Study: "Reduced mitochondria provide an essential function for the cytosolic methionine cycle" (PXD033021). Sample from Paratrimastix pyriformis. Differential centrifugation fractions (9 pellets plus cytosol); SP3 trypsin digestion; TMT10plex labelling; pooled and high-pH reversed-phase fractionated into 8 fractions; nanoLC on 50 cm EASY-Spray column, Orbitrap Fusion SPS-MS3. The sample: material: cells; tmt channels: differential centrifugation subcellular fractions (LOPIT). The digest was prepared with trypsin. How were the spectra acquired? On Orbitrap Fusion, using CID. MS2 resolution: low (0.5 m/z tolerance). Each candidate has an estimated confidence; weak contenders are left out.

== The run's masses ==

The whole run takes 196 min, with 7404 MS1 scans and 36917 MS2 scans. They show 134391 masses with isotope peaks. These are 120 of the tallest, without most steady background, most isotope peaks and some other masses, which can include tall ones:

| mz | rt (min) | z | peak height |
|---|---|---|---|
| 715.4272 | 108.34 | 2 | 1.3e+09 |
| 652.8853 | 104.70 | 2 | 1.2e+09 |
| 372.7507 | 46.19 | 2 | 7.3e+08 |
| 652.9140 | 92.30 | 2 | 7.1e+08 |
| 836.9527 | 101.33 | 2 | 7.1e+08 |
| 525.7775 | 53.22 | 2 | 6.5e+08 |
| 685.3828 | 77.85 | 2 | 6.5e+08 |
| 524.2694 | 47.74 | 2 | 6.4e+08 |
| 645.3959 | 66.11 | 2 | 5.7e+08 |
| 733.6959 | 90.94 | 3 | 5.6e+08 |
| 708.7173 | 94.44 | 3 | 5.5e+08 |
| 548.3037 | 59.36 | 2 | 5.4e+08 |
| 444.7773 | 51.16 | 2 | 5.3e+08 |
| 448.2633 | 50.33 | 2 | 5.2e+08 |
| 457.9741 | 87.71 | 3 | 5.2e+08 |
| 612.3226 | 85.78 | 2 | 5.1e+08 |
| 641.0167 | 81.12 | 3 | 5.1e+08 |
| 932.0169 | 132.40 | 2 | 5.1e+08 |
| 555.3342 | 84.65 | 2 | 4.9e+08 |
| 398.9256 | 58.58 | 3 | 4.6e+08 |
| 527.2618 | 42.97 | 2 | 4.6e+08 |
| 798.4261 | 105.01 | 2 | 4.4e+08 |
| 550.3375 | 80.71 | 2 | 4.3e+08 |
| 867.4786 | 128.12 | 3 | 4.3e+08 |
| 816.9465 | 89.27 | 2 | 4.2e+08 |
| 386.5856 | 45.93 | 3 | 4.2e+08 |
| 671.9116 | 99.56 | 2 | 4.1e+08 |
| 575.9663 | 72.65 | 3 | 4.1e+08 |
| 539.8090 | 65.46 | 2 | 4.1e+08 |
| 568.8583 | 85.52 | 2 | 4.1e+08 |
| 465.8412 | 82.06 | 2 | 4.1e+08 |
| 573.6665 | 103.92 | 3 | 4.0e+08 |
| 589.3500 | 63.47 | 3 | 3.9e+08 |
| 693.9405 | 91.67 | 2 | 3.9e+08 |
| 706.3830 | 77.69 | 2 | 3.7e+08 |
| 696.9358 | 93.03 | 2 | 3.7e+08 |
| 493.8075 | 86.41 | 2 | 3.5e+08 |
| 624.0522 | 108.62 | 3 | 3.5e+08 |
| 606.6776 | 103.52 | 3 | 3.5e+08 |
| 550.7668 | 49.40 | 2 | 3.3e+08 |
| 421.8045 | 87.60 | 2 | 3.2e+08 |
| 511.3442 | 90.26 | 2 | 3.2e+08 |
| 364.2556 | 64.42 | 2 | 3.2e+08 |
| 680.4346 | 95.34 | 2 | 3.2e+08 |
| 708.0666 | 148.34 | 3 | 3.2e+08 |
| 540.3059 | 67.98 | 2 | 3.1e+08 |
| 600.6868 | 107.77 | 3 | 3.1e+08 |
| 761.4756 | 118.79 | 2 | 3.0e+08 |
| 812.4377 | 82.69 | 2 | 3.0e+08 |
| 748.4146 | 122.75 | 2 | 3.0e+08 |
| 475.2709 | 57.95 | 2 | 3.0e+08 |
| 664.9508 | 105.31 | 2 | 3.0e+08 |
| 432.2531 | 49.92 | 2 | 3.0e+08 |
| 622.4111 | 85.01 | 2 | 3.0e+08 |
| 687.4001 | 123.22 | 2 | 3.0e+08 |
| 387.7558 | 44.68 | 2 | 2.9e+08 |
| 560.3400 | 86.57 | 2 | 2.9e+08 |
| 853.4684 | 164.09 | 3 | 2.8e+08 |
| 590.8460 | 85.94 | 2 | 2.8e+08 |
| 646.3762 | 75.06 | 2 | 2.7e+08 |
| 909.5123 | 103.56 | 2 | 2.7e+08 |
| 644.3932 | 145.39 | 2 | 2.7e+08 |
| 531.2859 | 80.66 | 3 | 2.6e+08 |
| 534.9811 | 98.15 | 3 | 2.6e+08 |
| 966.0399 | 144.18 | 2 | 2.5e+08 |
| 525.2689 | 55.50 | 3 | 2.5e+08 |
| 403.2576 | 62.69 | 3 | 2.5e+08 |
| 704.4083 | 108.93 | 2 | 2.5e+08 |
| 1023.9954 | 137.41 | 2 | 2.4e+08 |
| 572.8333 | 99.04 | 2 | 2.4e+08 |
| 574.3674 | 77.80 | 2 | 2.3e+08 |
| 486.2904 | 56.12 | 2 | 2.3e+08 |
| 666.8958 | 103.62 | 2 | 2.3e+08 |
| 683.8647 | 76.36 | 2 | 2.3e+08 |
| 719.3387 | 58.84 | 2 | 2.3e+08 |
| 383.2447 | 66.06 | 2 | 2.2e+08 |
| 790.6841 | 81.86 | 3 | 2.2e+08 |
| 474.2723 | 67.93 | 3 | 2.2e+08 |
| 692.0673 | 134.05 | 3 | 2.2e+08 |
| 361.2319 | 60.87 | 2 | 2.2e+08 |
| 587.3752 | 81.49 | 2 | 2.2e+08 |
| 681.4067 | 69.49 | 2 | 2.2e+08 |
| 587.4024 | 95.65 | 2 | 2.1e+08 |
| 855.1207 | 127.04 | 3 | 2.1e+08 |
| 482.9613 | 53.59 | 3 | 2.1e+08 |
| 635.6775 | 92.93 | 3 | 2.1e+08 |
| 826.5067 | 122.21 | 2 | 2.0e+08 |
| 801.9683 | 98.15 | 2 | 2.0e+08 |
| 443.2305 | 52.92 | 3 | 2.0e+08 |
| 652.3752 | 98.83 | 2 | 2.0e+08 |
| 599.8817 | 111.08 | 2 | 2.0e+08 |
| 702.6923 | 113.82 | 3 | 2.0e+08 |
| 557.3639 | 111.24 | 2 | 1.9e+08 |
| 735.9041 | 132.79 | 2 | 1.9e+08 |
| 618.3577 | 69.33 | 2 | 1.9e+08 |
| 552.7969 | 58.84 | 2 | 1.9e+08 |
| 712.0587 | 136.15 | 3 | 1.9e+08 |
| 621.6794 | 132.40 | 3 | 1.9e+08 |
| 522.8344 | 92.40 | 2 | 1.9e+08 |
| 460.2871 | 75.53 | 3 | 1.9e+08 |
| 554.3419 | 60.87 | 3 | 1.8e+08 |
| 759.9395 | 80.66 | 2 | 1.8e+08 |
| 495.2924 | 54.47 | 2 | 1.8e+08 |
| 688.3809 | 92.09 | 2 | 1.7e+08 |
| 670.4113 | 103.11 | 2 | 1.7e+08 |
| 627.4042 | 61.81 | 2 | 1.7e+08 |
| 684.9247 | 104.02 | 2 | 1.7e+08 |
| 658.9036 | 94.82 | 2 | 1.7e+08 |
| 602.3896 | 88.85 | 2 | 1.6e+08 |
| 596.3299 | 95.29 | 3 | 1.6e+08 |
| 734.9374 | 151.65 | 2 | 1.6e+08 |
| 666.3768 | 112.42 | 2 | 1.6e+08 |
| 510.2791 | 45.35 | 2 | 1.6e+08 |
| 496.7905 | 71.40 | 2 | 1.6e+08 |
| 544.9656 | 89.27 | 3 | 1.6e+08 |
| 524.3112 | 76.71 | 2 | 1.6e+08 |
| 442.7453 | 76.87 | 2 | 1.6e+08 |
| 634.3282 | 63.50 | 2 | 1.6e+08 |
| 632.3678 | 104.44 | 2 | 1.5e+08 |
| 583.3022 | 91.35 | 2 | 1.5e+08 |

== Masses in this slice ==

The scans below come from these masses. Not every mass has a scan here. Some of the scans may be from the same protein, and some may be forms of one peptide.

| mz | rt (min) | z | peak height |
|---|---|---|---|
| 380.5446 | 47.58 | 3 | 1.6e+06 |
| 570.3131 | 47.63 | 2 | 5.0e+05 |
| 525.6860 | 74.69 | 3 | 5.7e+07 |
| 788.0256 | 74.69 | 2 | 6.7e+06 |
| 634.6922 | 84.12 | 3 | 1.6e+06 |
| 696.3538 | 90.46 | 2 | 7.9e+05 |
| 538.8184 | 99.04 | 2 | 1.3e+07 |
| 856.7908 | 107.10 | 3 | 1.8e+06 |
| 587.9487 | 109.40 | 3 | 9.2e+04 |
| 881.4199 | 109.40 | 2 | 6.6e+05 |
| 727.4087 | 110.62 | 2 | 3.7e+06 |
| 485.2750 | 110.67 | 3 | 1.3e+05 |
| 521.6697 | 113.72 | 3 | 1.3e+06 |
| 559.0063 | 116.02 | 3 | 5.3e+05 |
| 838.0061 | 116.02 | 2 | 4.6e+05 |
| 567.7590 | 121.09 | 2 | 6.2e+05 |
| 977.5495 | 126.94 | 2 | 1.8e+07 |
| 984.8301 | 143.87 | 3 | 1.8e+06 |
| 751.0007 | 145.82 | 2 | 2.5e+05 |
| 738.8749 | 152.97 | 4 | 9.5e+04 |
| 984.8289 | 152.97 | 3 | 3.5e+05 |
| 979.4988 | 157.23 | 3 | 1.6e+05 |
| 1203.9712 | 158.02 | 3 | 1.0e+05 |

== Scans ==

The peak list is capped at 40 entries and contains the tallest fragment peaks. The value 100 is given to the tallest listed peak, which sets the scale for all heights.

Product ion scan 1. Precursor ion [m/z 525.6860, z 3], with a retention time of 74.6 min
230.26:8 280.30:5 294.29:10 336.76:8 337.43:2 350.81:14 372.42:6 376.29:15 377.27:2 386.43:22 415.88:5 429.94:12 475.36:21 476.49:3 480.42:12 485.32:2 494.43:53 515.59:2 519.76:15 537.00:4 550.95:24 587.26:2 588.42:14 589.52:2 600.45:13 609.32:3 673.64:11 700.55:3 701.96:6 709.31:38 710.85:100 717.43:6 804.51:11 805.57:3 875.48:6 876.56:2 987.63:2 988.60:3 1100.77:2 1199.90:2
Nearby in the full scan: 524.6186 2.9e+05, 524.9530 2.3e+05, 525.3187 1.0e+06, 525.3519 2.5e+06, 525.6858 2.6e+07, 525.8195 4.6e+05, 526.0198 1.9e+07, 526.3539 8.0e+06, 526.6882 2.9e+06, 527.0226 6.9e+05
ID: (tmt)-K(tmt)IASEIVK(tmt) 0.99
Interpreted peaks: 294.29: b1++, 350.81: b2++ or y4-NH3++, 376.29: y1+, 377.27: y1+ 13C, 386.43: b3++, 429.94: b4++, 475.36: y2+, 476.49: y2+ 13C, 485.32: b5-H2O++, 494.43: b5++, 519.76: p-H2O+++, 550.95: b6++, 588.42: y3+, 589.52: y3+ 13C, 600.45: b7++, 700.55: b2+, 717.43: y4+, 804.51: y5+, 805.57: y5+ 13C, 875.48: y6+, 876.56: y6+ 13C, 987.63: b5+, 988.60: y7+, 1100.77: b6+, 1199.90: b7+

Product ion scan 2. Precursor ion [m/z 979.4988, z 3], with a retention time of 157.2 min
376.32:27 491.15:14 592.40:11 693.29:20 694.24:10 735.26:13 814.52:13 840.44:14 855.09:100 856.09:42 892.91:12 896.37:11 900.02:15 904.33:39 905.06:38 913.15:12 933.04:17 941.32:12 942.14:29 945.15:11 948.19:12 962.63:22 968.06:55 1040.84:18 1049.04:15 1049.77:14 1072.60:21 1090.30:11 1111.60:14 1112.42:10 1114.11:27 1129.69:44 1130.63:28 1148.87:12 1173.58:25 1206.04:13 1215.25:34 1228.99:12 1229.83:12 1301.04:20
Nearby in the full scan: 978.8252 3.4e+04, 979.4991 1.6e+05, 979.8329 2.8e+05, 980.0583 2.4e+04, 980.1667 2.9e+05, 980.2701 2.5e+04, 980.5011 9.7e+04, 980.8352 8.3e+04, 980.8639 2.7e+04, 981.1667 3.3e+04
ID: (tmt)-IEDVQGTTC(cam)LTNFVGMTFTTDK(tmt) 0.90
Interpreted peaks: 376.32: y1+, 491.15: y2+, 592.40: y3+, 693.29: y4+, 694.24: y4+ 13C, 814.52: b5+, 840.44: y5+, 855.09: b13++, 904.33: b14++, 941.32: y6+, 1049.04: b17++, 1072.60: y7+, 1111.60: y8-H2O+, 1112.42: y8-H2O+ 13C, 1129.69: y8+, 1130.63: y8+ 13C

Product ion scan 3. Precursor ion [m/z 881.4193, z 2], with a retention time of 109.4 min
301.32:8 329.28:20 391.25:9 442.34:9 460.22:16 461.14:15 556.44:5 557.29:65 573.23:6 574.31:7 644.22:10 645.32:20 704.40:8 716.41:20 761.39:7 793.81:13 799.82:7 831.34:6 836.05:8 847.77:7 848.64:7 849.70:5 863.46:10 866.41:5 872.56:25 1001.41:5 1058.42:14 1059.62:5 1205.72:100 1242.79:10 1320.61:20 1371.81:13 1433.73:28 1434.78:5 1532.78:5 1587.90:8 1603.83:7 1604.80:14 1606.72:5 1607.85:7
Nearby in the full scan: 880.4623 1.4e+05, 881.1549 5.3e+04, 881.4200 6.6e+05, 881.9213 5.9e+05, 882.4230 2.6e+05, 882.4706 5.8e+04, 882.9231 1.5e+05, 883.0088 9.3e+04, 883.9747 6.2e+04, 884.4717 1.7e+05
ID: (tmt)-VIDFGSSC(cam)FESER 0.99
Interpreted peaks: 301.32: a1+, 329.28: b1+, 391.25: y3+, 442.34: b2+, 557.29: b3+, 704.40: b4+, 761.39: b5+, 848.64: b6+, 849.70: b6+ 13C, 872.56: p-H2O++, 1001.41: y8+, 1058.42: y9+, 1059.62: y9+ 13C, 1205.72: y10+, 1242.79: b9+, 1320.61: y11+, 1371.81: b10+, 1433.73: y12+, 1434.78: y12+ 13C, 1587.90: b12+

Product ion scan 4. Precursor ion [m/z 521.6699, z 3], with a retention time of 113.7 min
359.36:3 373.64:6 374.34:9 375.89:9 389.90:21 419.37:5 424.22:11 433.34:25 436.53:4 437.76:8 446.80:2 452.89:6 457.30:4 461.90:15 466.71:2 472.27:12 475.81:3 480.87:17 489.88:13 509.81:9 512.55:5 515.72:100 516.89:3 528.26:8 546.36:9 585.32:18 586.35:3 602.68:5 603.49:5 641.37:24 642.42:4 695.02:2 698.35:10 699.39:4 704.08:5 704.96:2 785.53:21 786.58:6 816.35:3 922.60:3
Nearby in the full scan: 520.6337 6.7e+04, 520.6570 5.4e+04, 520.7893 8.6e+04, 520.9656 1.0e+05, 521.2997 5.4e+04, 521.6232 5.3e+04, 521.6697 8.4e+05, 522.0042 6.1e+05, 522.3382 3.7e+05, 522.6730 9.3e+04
ID: (tmt)-VQALHSLIILAR 0.99
Interpreted peaks: 389.90: b5++, 424.22: b6-H2O++, 433.34: b6++, 457.30: b2+, 461.90: y8++, 472.27: y4+, 480.87: b7-H2O++, 489.88: b7++, 509.81: y9-NH3++ or y9-H2O++, 515.72: p-H2O+++, 528.26: b3+, 546.36: b8++, 585.32: y5+, 586.35: y5+ 13C, 641.37: b4+, 642.42: b4+ 13C, 695.02: b11++, 698.35: y6+, 699.39: y6+ 13C, 785.53: y7+, 786.58: y7+ 13C, 922.60: y8+

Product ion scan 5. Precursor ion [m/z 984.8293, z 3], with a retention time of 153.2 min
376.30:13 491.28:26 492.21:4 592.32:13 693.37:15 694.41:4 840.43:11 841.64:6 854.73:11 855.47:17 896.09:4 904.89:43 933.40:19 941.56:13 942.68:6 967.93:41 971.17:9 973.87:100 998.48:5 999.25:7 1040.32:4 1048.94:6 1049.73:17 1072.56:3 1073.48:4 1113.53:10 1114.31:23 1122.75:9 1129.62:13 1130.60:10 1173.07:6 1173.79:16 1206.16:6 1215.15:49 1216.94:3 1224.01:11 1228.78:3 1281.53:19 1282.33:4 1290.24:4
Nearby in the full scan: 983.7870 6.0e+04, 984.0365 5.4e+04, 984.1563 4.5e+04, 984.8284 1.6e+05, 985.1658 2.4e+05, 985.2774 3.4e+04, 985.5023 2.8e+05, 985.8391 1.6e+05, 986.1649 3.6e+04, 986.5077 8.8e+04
Against scan 2, this peptide measures about 15.99 Da heavier. The peaks in common include that scan's b13++, y1+, y2+, y3+, y4+, y5+ and y6+.
ID: (tmt)-IEDVQGTTC(cam)LTNFVGM(ox)TFTTDK(tmt) 0.90
Interpreted peaks: 376.30: y1+, 491.28: y2+, 492.21: y2+ 13C, 592.32: y3+, 693.37: y4+, 694.41: y4+ 13C, 840.43: y5+, 854.73: b13++, 904.89: b14++, 933.40: b15++, 941.56: y6+, 942.68: y6+ 13C, 1073.48: b8+

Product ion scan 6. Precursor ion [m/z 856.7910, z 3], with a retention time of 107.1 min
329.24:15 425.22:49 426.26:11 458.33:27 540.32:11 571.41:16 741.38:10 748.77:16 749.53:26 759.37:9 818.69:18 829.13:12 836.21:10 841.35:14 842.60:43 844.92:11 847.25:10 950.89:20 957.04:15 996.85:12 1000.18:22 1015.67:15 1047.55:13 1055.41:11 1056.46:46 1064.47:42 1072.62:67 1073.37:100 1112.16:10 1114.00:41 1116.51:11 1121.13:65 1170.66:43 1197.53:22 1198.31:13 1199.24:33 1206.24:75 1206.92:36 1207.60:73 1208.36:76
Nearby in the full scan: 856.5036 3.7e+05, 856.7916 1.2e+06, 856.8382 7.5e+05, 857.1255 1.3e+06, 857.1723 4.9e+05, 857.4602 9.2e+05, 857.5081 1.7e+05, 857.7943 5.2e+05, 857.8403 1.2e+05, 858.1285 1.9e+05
ID: (tmt)-VIETSLAELNK(tmt)NEEDSYR 0.99
Interpreted peaks: 329.24: b1+, 425.22: y3+, 426.26: y3+ 13C, 540.32: y4+, 571.41: b3+, 741.38: b5-H2O+, 748.77: y10++, 759.37: b5+, 829.13: b11++, 950.89: b13++, 1064.47: y16++, 1072.62: b8+ or b15++, 1116.51: b16++, 1197.53: b17++

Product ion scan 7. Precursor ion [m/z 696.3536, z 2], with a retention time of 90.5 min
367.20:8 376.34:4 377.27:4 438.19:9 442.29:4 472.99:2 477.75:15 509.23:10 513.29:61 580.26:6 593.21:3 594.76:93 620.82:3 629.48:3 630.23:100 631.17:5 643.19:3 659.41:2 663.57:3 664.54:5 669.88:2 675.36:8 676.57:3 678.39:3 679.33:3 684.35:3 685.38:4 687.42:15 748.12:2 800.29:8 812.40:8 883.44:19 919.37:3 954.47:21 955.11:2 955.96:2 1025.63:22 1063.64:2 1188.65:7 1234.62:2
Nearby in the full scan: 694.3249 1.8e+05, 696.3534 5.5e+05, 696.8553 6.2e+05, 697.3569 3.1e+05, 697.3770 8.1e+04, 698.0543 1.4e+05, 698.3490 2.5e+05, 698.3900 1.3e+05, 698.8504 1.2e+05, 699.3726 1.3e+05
ID: (tmt)-ENPELAAAYAN 0.99
Interpreted peaks: 367.20: y3+, 438.19: y4+, 509.23: y5+, 580.26: y6+, 675.36: y7-H2O+, 687.42: p-H2O++, 812.40: b5+, 883.44: b6+, 919.37: y9+, 954.47: b7+, 1025.63: b8+, 1188.65: b9+

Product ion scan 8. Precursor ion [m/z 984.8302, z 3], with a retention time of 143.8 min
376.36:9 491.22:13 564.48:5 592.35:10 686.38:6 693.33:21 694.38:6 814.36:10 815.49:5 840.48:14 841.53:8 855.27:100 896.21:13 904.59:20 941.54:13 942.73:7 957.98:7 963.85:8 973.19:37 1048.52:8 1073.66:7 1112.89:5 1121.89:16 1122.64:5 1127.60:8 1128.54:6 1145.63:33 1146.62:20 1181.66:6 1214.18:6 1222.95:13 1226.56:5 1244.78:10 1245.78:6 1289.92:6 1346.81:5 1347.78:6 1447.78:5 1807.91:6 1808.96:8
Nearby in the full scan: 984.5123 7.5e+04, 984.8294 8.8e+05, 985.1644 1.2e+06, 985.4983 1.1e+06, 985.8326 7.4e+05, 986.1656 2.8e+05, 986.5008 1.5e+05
The same precursor as scan 5, but 9 min earlier. Recurring here: that scan's b8+, b14++, y1+, y2+, y3+, y4+, y5+ and y6+.
ID: (tmt)-IEDVQGTTC(cam)LTNFVGM(ox)TFTTDK(tmt) 0.99
Interpreted peaks: 376.36: y1+, 491.22: y2+, 592.35: y3+, 686.38: b4+, 693.33: y4+, 694.38: y4+ 13C, 814.36: b5+, 815.49: b5+ 13C, 840.48: y5+, 841.53: y5+ 13C, 855.27: b13++, 904.59: b14++, 941.54: y6+, 942.73: y6+ 13C, 1073.66: b8+, 1121.89: b18-H2O++, 1127.60: y8-H2O+, 1145.63: y8+, 1146.62: y8+ 13C, 1226.56: y9-H2O+, 1244.78: y9+, 1245.78: y9+ 13C, 1346.81: b10+, 1347.78: b10+ 13C, 1447.78: b11+, 1807.91: b14+, 1808.96: b14+ 13C

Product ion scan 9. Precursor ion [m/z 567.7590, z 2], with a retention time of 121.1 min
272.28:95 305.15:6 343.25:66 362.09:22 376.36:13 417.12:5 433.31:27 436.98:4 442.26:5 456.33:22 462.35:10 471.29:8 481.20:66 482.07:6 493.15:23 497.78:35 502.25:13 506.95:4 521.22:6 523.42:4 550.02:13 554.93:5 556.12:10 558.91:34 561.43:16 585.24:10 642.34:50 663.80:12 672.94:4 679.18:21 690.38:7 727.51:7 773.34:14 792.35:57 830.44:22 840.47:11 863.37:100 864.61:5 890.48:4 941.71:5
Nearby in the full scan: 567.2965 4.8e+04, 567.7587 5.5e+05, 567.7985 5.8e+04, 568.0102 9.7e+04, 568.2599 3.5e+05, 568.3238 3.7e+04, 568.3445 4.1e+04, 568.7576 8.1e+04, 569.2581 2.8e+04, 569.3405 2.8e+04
ID: (ac)-MMGMGEIAPR 0.99
Interpreted peaks: 272.28: y2+, 305.15: b2+, 343.25: y3+, 362.09: b3+, 456.33: y4+, 481.20: y9++, 493.15: b4+, 550.02: b5+, 558.91: p-H2O++, 585.24: y5+, 642.34: y6+, 679.18: b6+, 773.34: y7+, 792.35: b7+, 830.44: y8+, 863.37: b8+

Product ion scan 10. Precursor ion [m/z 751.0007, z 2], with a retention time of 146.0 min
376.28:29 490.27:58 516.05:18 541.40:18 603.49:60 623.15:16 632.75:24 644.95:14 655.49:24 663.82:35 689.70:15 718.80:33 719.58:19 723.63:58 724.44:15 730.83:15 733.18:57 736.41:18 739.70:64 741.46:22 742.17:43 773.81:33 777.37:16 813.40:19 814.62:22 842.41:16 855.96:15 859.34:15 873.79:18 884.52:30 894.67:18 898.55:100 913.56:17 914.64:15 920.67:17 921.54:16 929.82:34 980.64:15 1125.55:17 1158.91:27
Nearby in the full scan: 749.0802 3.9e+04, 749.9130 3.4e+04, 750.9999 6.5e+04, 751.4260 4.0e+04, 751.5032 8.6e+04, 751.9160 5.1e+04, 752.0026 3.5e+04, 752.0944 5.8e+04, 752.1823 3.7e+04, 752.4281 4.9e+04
ID: (tmt)-IFLPLAQLK(tmt) 0.70
Interpreted peaks: 376.28: y1+, 490.27: b2+, 603.49: b3+, 742.17: p-H2O++, 813.40: b5+, 884.52: b6+, 898.55: y6+, 1125.55: b8+

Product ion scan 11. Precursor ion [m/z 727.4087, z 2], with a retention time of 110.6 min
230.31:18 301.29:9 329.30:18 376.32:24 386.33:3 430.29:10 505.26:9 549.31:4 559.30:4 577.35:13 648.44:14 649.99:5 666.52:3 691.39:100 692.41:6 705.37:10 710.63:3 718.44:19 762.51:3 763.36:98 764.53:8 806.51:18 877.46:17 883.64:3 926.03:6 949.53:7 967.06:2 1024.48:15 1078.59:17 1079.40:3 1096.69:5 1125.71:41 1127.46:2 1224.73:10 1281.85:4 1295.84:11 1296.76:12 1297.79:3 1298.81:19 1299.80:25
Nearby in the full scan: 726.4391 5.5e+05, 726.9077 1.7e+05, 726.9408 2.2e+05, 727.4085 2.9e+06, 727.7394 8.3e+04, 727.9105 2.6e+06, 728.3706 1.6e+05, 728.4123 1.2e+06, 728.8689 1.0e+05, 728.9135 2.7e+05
ID: (tmt)-VTFADWEK(tmt) 0.99
Interpreted peaks: 301.29: a1+, 329.30: b1+, 376.32: y1+, 430.29: b2+, 505.26: y2+, 549.31: a3+, 559.30: b3-H2O+, 577.35: b3+, 648.44: b4+, 691.39: y3+, 692.41: y3+ 13C, 718.44: p-H2O++, 763.36: b5+, 764.53: b5+ 13C, 806.51: y4+, 877.46: y5+, 949.53: b6+, 1024.48: y6+, 1078.59: b7+, 1079.40: b7+ 13C, 1125.71: y7+

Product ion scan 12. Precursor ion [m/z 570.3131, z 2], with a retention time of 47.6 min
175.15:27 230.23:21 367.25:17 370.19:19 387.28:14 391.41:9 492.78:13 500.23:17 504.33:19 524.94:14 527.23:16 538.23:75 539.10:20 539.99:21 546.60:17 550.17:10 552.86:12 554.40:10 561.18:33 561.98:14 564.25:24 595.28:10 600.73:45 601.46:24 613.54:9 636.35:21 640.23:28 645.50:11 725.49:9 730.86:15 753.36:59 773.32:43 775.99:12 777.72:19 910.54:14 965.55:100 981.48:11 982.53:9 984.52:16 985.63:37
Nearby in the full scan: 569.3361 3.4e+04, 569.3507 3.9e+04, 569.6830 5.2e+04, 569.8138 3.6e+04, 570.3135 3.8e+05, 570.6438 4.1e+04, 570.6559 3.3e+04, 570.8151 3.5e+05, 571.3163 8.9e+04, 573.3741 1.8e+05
ID: (tmt)-HC(cam)ILPDR 0.99
Interpreted peaks: 175.15: y1+, 367.25: b1+, 370.19: y3-NH3+, 387.28: y3+ or y6++, 500.23: y4+, 527.23: b2+, 561.18: p-H2O++, 595.28: y5-H2O+, 640.23: b3+, 753.36: b4+, 773.32: y6+, 965.55: b6+

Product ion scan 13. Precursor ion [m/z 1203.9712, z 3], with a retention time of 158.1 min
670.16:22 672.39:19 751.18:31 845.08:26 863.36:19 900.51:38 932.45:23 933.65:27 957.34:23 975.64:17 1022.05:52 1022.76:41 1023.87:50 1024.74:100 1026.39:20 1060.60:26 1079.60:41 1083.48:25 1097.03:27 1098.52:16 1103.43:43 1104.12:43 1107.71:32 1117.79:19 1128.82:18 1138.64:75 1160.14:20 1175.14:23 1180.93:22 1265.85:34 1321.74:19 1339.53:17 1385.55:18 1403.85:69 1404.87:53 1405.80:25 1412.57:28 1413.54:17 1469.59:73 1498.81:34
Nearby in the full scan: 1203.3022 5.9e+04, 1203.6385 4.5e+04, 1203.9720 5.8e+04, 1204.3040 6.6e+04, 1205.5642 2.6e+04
ID: (tmt)-MHGDVLTPYEQ(deam)GEILEYPQVFFLGPAAK(tmt) via the M+1 peak 0.45 / (tmt)-MHGDVLTPYEQGEILEYPQVFFLGPAAK(tmt) via the M+2 peak 0.40
Deamidation and a 13C precursor both add about 1 Da.
Interpreted peaks (best match): 670.16: b4+, 672.39: y5+, 932.45: y7+, 957.34: b15++, 1022.05: b16++, 1026.39: y16++, 1079.60: y8+, 1103.43: b17++, 1265.85: b20++, 1339.53: b21++, 1403.85: y11+, 1404.87: y11+ 13C, 1412.57: b22++, 1469.59: b23++

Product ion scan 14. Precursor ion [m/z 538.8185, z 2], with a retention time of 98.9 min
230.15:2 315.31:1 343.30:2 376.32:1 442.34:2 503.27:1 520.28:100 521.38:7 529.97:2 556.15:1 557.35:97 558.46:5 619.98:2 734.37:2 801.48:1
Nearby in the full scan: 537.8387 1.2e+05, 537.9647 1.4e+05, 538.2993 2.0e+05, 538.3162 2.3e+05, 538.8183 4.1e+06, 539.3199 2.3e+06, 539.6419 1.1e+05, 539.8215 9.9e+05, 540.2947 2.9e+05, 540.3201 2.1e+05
ID: (tmt)-IVDPFTR 0.99
Interpreted peaks: 315.31: a1+, 343.30: b1+, 442.34: b2+, 520.28: y4+, 521.38: y4+ 13C, 557.35: b3+, 558.46: b3+ 13C, 801.48: b5+

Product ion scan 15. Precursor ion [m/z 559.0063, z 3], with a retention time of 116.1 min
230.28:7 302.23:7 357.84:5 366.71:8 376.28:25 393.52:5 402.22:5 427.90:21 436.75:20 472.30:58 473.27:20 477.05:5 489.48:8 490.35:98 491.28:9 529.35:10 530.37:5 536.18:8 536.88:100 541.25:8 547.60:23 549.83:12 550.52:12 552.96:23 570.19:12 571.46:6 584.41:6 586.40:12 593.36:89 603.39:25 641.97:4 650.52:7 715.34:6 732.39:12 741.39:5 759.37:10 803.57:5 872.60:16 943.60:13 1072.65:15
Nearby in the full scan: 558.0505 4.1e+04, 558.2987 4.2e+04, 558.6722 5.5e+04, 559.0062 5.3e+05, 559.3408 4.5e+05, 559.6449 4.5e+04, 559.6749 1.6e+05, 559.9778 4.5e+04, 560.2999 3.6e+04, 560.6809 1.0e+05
Relative to scan 6, the neutral mass is about 893.35 Da lighter. The peaks in common include scan 6's b3+ and b5+. Moved by the same mass, divided by the ion's charge: that scan's y10++ to 302.23 (y3++ here).
ID: (tmt)-VIETSLAELNK(tmt) 0.99
Interpreted peaks: 302.23: y3++, 366.71: y4++, 376.28: y1+, 402.22: y5++, 427.90: b6-H2O++, 436.75: b6++, 472.30: b7++ or y2-H2O+, 490.35: y2+, 491.28: y2+ 13C, 536.88: b8++, 552.96: y8++, 571.46: b3+, 584.41: b9-H2O++, 586.40: y3-NH3+, 593.36: b9++, 603.39: y3+, 650.52: b10++, 732.39: y4+, 741.39: b5-H2O+, 759.37: b5+, 803.57: y5+, 872.60: b6+, 943.60: b7+, 1072.65: b8+

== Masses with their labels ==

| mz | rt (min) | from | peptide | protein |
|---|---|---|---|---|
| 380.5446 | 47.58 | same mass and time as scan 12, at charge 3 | (tmt)-HC(cam)ILPDR | Interferon-related developmental regulator N-terminal domain-containing protein (A0ABQ8UL64) |
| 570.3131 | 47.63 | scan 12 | (tmt)-HC(cam)ILPDR | Interferon-related developmental regulator N-terminal domain-containing protein (A0ABQ8UL64) |
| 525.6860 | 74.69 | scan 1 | (tmt)-K(tmt)IASEIVK(tmt) | Small ribosomal subunit protein eS1 (A0ABQ9YMN6) |
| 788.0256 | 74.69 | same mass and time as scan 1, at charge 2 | (tmt)-K(tmt)IASEIVK(tmt) | Small ribosomal subunit protein eS1 (A0ABQ9YMN6) |
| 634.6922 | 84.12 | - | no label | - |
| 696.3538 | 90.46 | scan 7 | (tmt)-ENPELAAAYAN | Interferon-related developmental regulator N-terminal domain-containing protein (A0ABQ8UL64) |
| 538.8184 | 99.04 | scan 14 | (tmt)-IVDPFTR | Small ribosomal subunit protein eS1 (A0ABQ9YMN6) |
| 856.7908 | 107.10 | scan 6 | (tmt)-VIETSLAELNK(tmt)NEEDSYR | Small ribosomal subunit protein eS1 (A0ABQ9YMN6) |
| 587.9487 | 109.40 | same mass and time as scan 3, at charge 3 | (tmt)-VIDFGSSC(cam)FESER | dual-specificity kinase (A0ABQ8UVN9) |
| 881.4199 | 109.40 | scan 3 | (tmt)-VIDFGSSC(cam)FESER | dual-specificity kinase (A0ABQ8UVN9) |
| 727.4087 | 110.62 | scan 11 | (tmt)-VTFADWEK(tmt) | Interferon-related developmental regulator N-terminal domain-containing protein (A0ABQ8UL64) |
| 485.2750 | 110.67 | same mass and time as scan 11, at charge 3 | (tmt)-VTFADWEK(tmt) | Interferon-related developmental regulator N-terminal domain-containing protein (A0ABQ8UL64) |
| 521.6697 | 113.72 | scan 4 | (tmt)-VQALHSLIILAR | Interferon-related developmental regulator N-terminal domain-containing protein (A0ABQ8UL64) |
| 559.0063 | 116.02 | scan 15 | (tmt)-VIETSLAELNK(tmt) | Small ribosomal subunit protein eS1 (A0ABQ9YMN6) |
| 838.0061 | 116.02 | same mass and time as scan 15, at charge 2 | (tmt)-VIETSLAELNK(tmt) | Small ribosomal subunit protein eS1 (A0ABQ9YMN6) |
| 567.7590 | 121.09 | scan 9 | (ac)-MMGMGEIAPR | Interferon-related developmental regulator N-terminal domain-containing protein (A0ABQ8UL64) |
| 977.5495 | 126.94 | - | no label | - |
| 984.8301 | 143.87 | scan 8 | (tmt)-IEDVQGTTC(cam)LTNFVGM(ox)TFTTDK(tmt) | Small ribosomal subunit protein eS1 (A0ABQ9YMN6) |
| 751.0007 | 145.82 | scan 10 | (tmt)-IFLPLAQLK(tmt) (uncertain) | dual-specificity kinase (A0ABQ8UVN9), if the peptide is right |
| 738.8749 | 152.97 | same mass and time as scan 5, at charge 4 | (tmt)-IEDVQGTTC(cam)LTNFVGM(ox)TFTTDK(tmt) | Small ribosomal subunit protein eS1 (A0ABQ9YMN6) |
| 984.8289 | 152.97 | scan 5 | (tmt)-IEDVQGTTC(cam)LTNFVGM(ox)TFTTDK(tmt) | Small ribosomal subunit protein eS1 (A0ABQ9YMN6) |
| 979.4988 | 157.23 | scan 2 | (tmt)-IEDVQGTTC(cam)LTNFVGMTFTTDK(tmt) | Small ribosomal subunit protein eS1 (A0ABQ9YMN6) |
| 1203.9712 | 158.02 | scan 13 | (tmt)-MHGDVLTPYEQ(deam)GEILEYPQVFFLGPAAK(tmt) via the M+1 peak (uncertain) | dual-specificity kinase (A0ABQ8UVN9) |

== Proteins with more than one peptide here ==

- Scans 1, 2, 5, 6, 8, 14 and 15: 5 peptides of Small ribosomal subunit protein eS1 (PAPYR_7899, A0ABQ9YMN6). These scans cover residues 21-27, 56-63, 66-83 and 89-110 of its 265 residues.
- Scans 3 and 13: 2 peptides of dual-specificity kinase (PAPYR_503, A0ABQ8UVN9). These scans cover residues 96-123 and 315-327 of its 1149 residues. Scan 10 may belong here too.
- Scans 4, 7, 9, 11 and 12: 5 peptides of Interferon-related developmental regulator N-terminal domain-containing protein (PAPYR_4006, A0ABQ8UL64). These scans cover residues 1-10, 71-89, 147-157 and 354-361 of its 446 residues.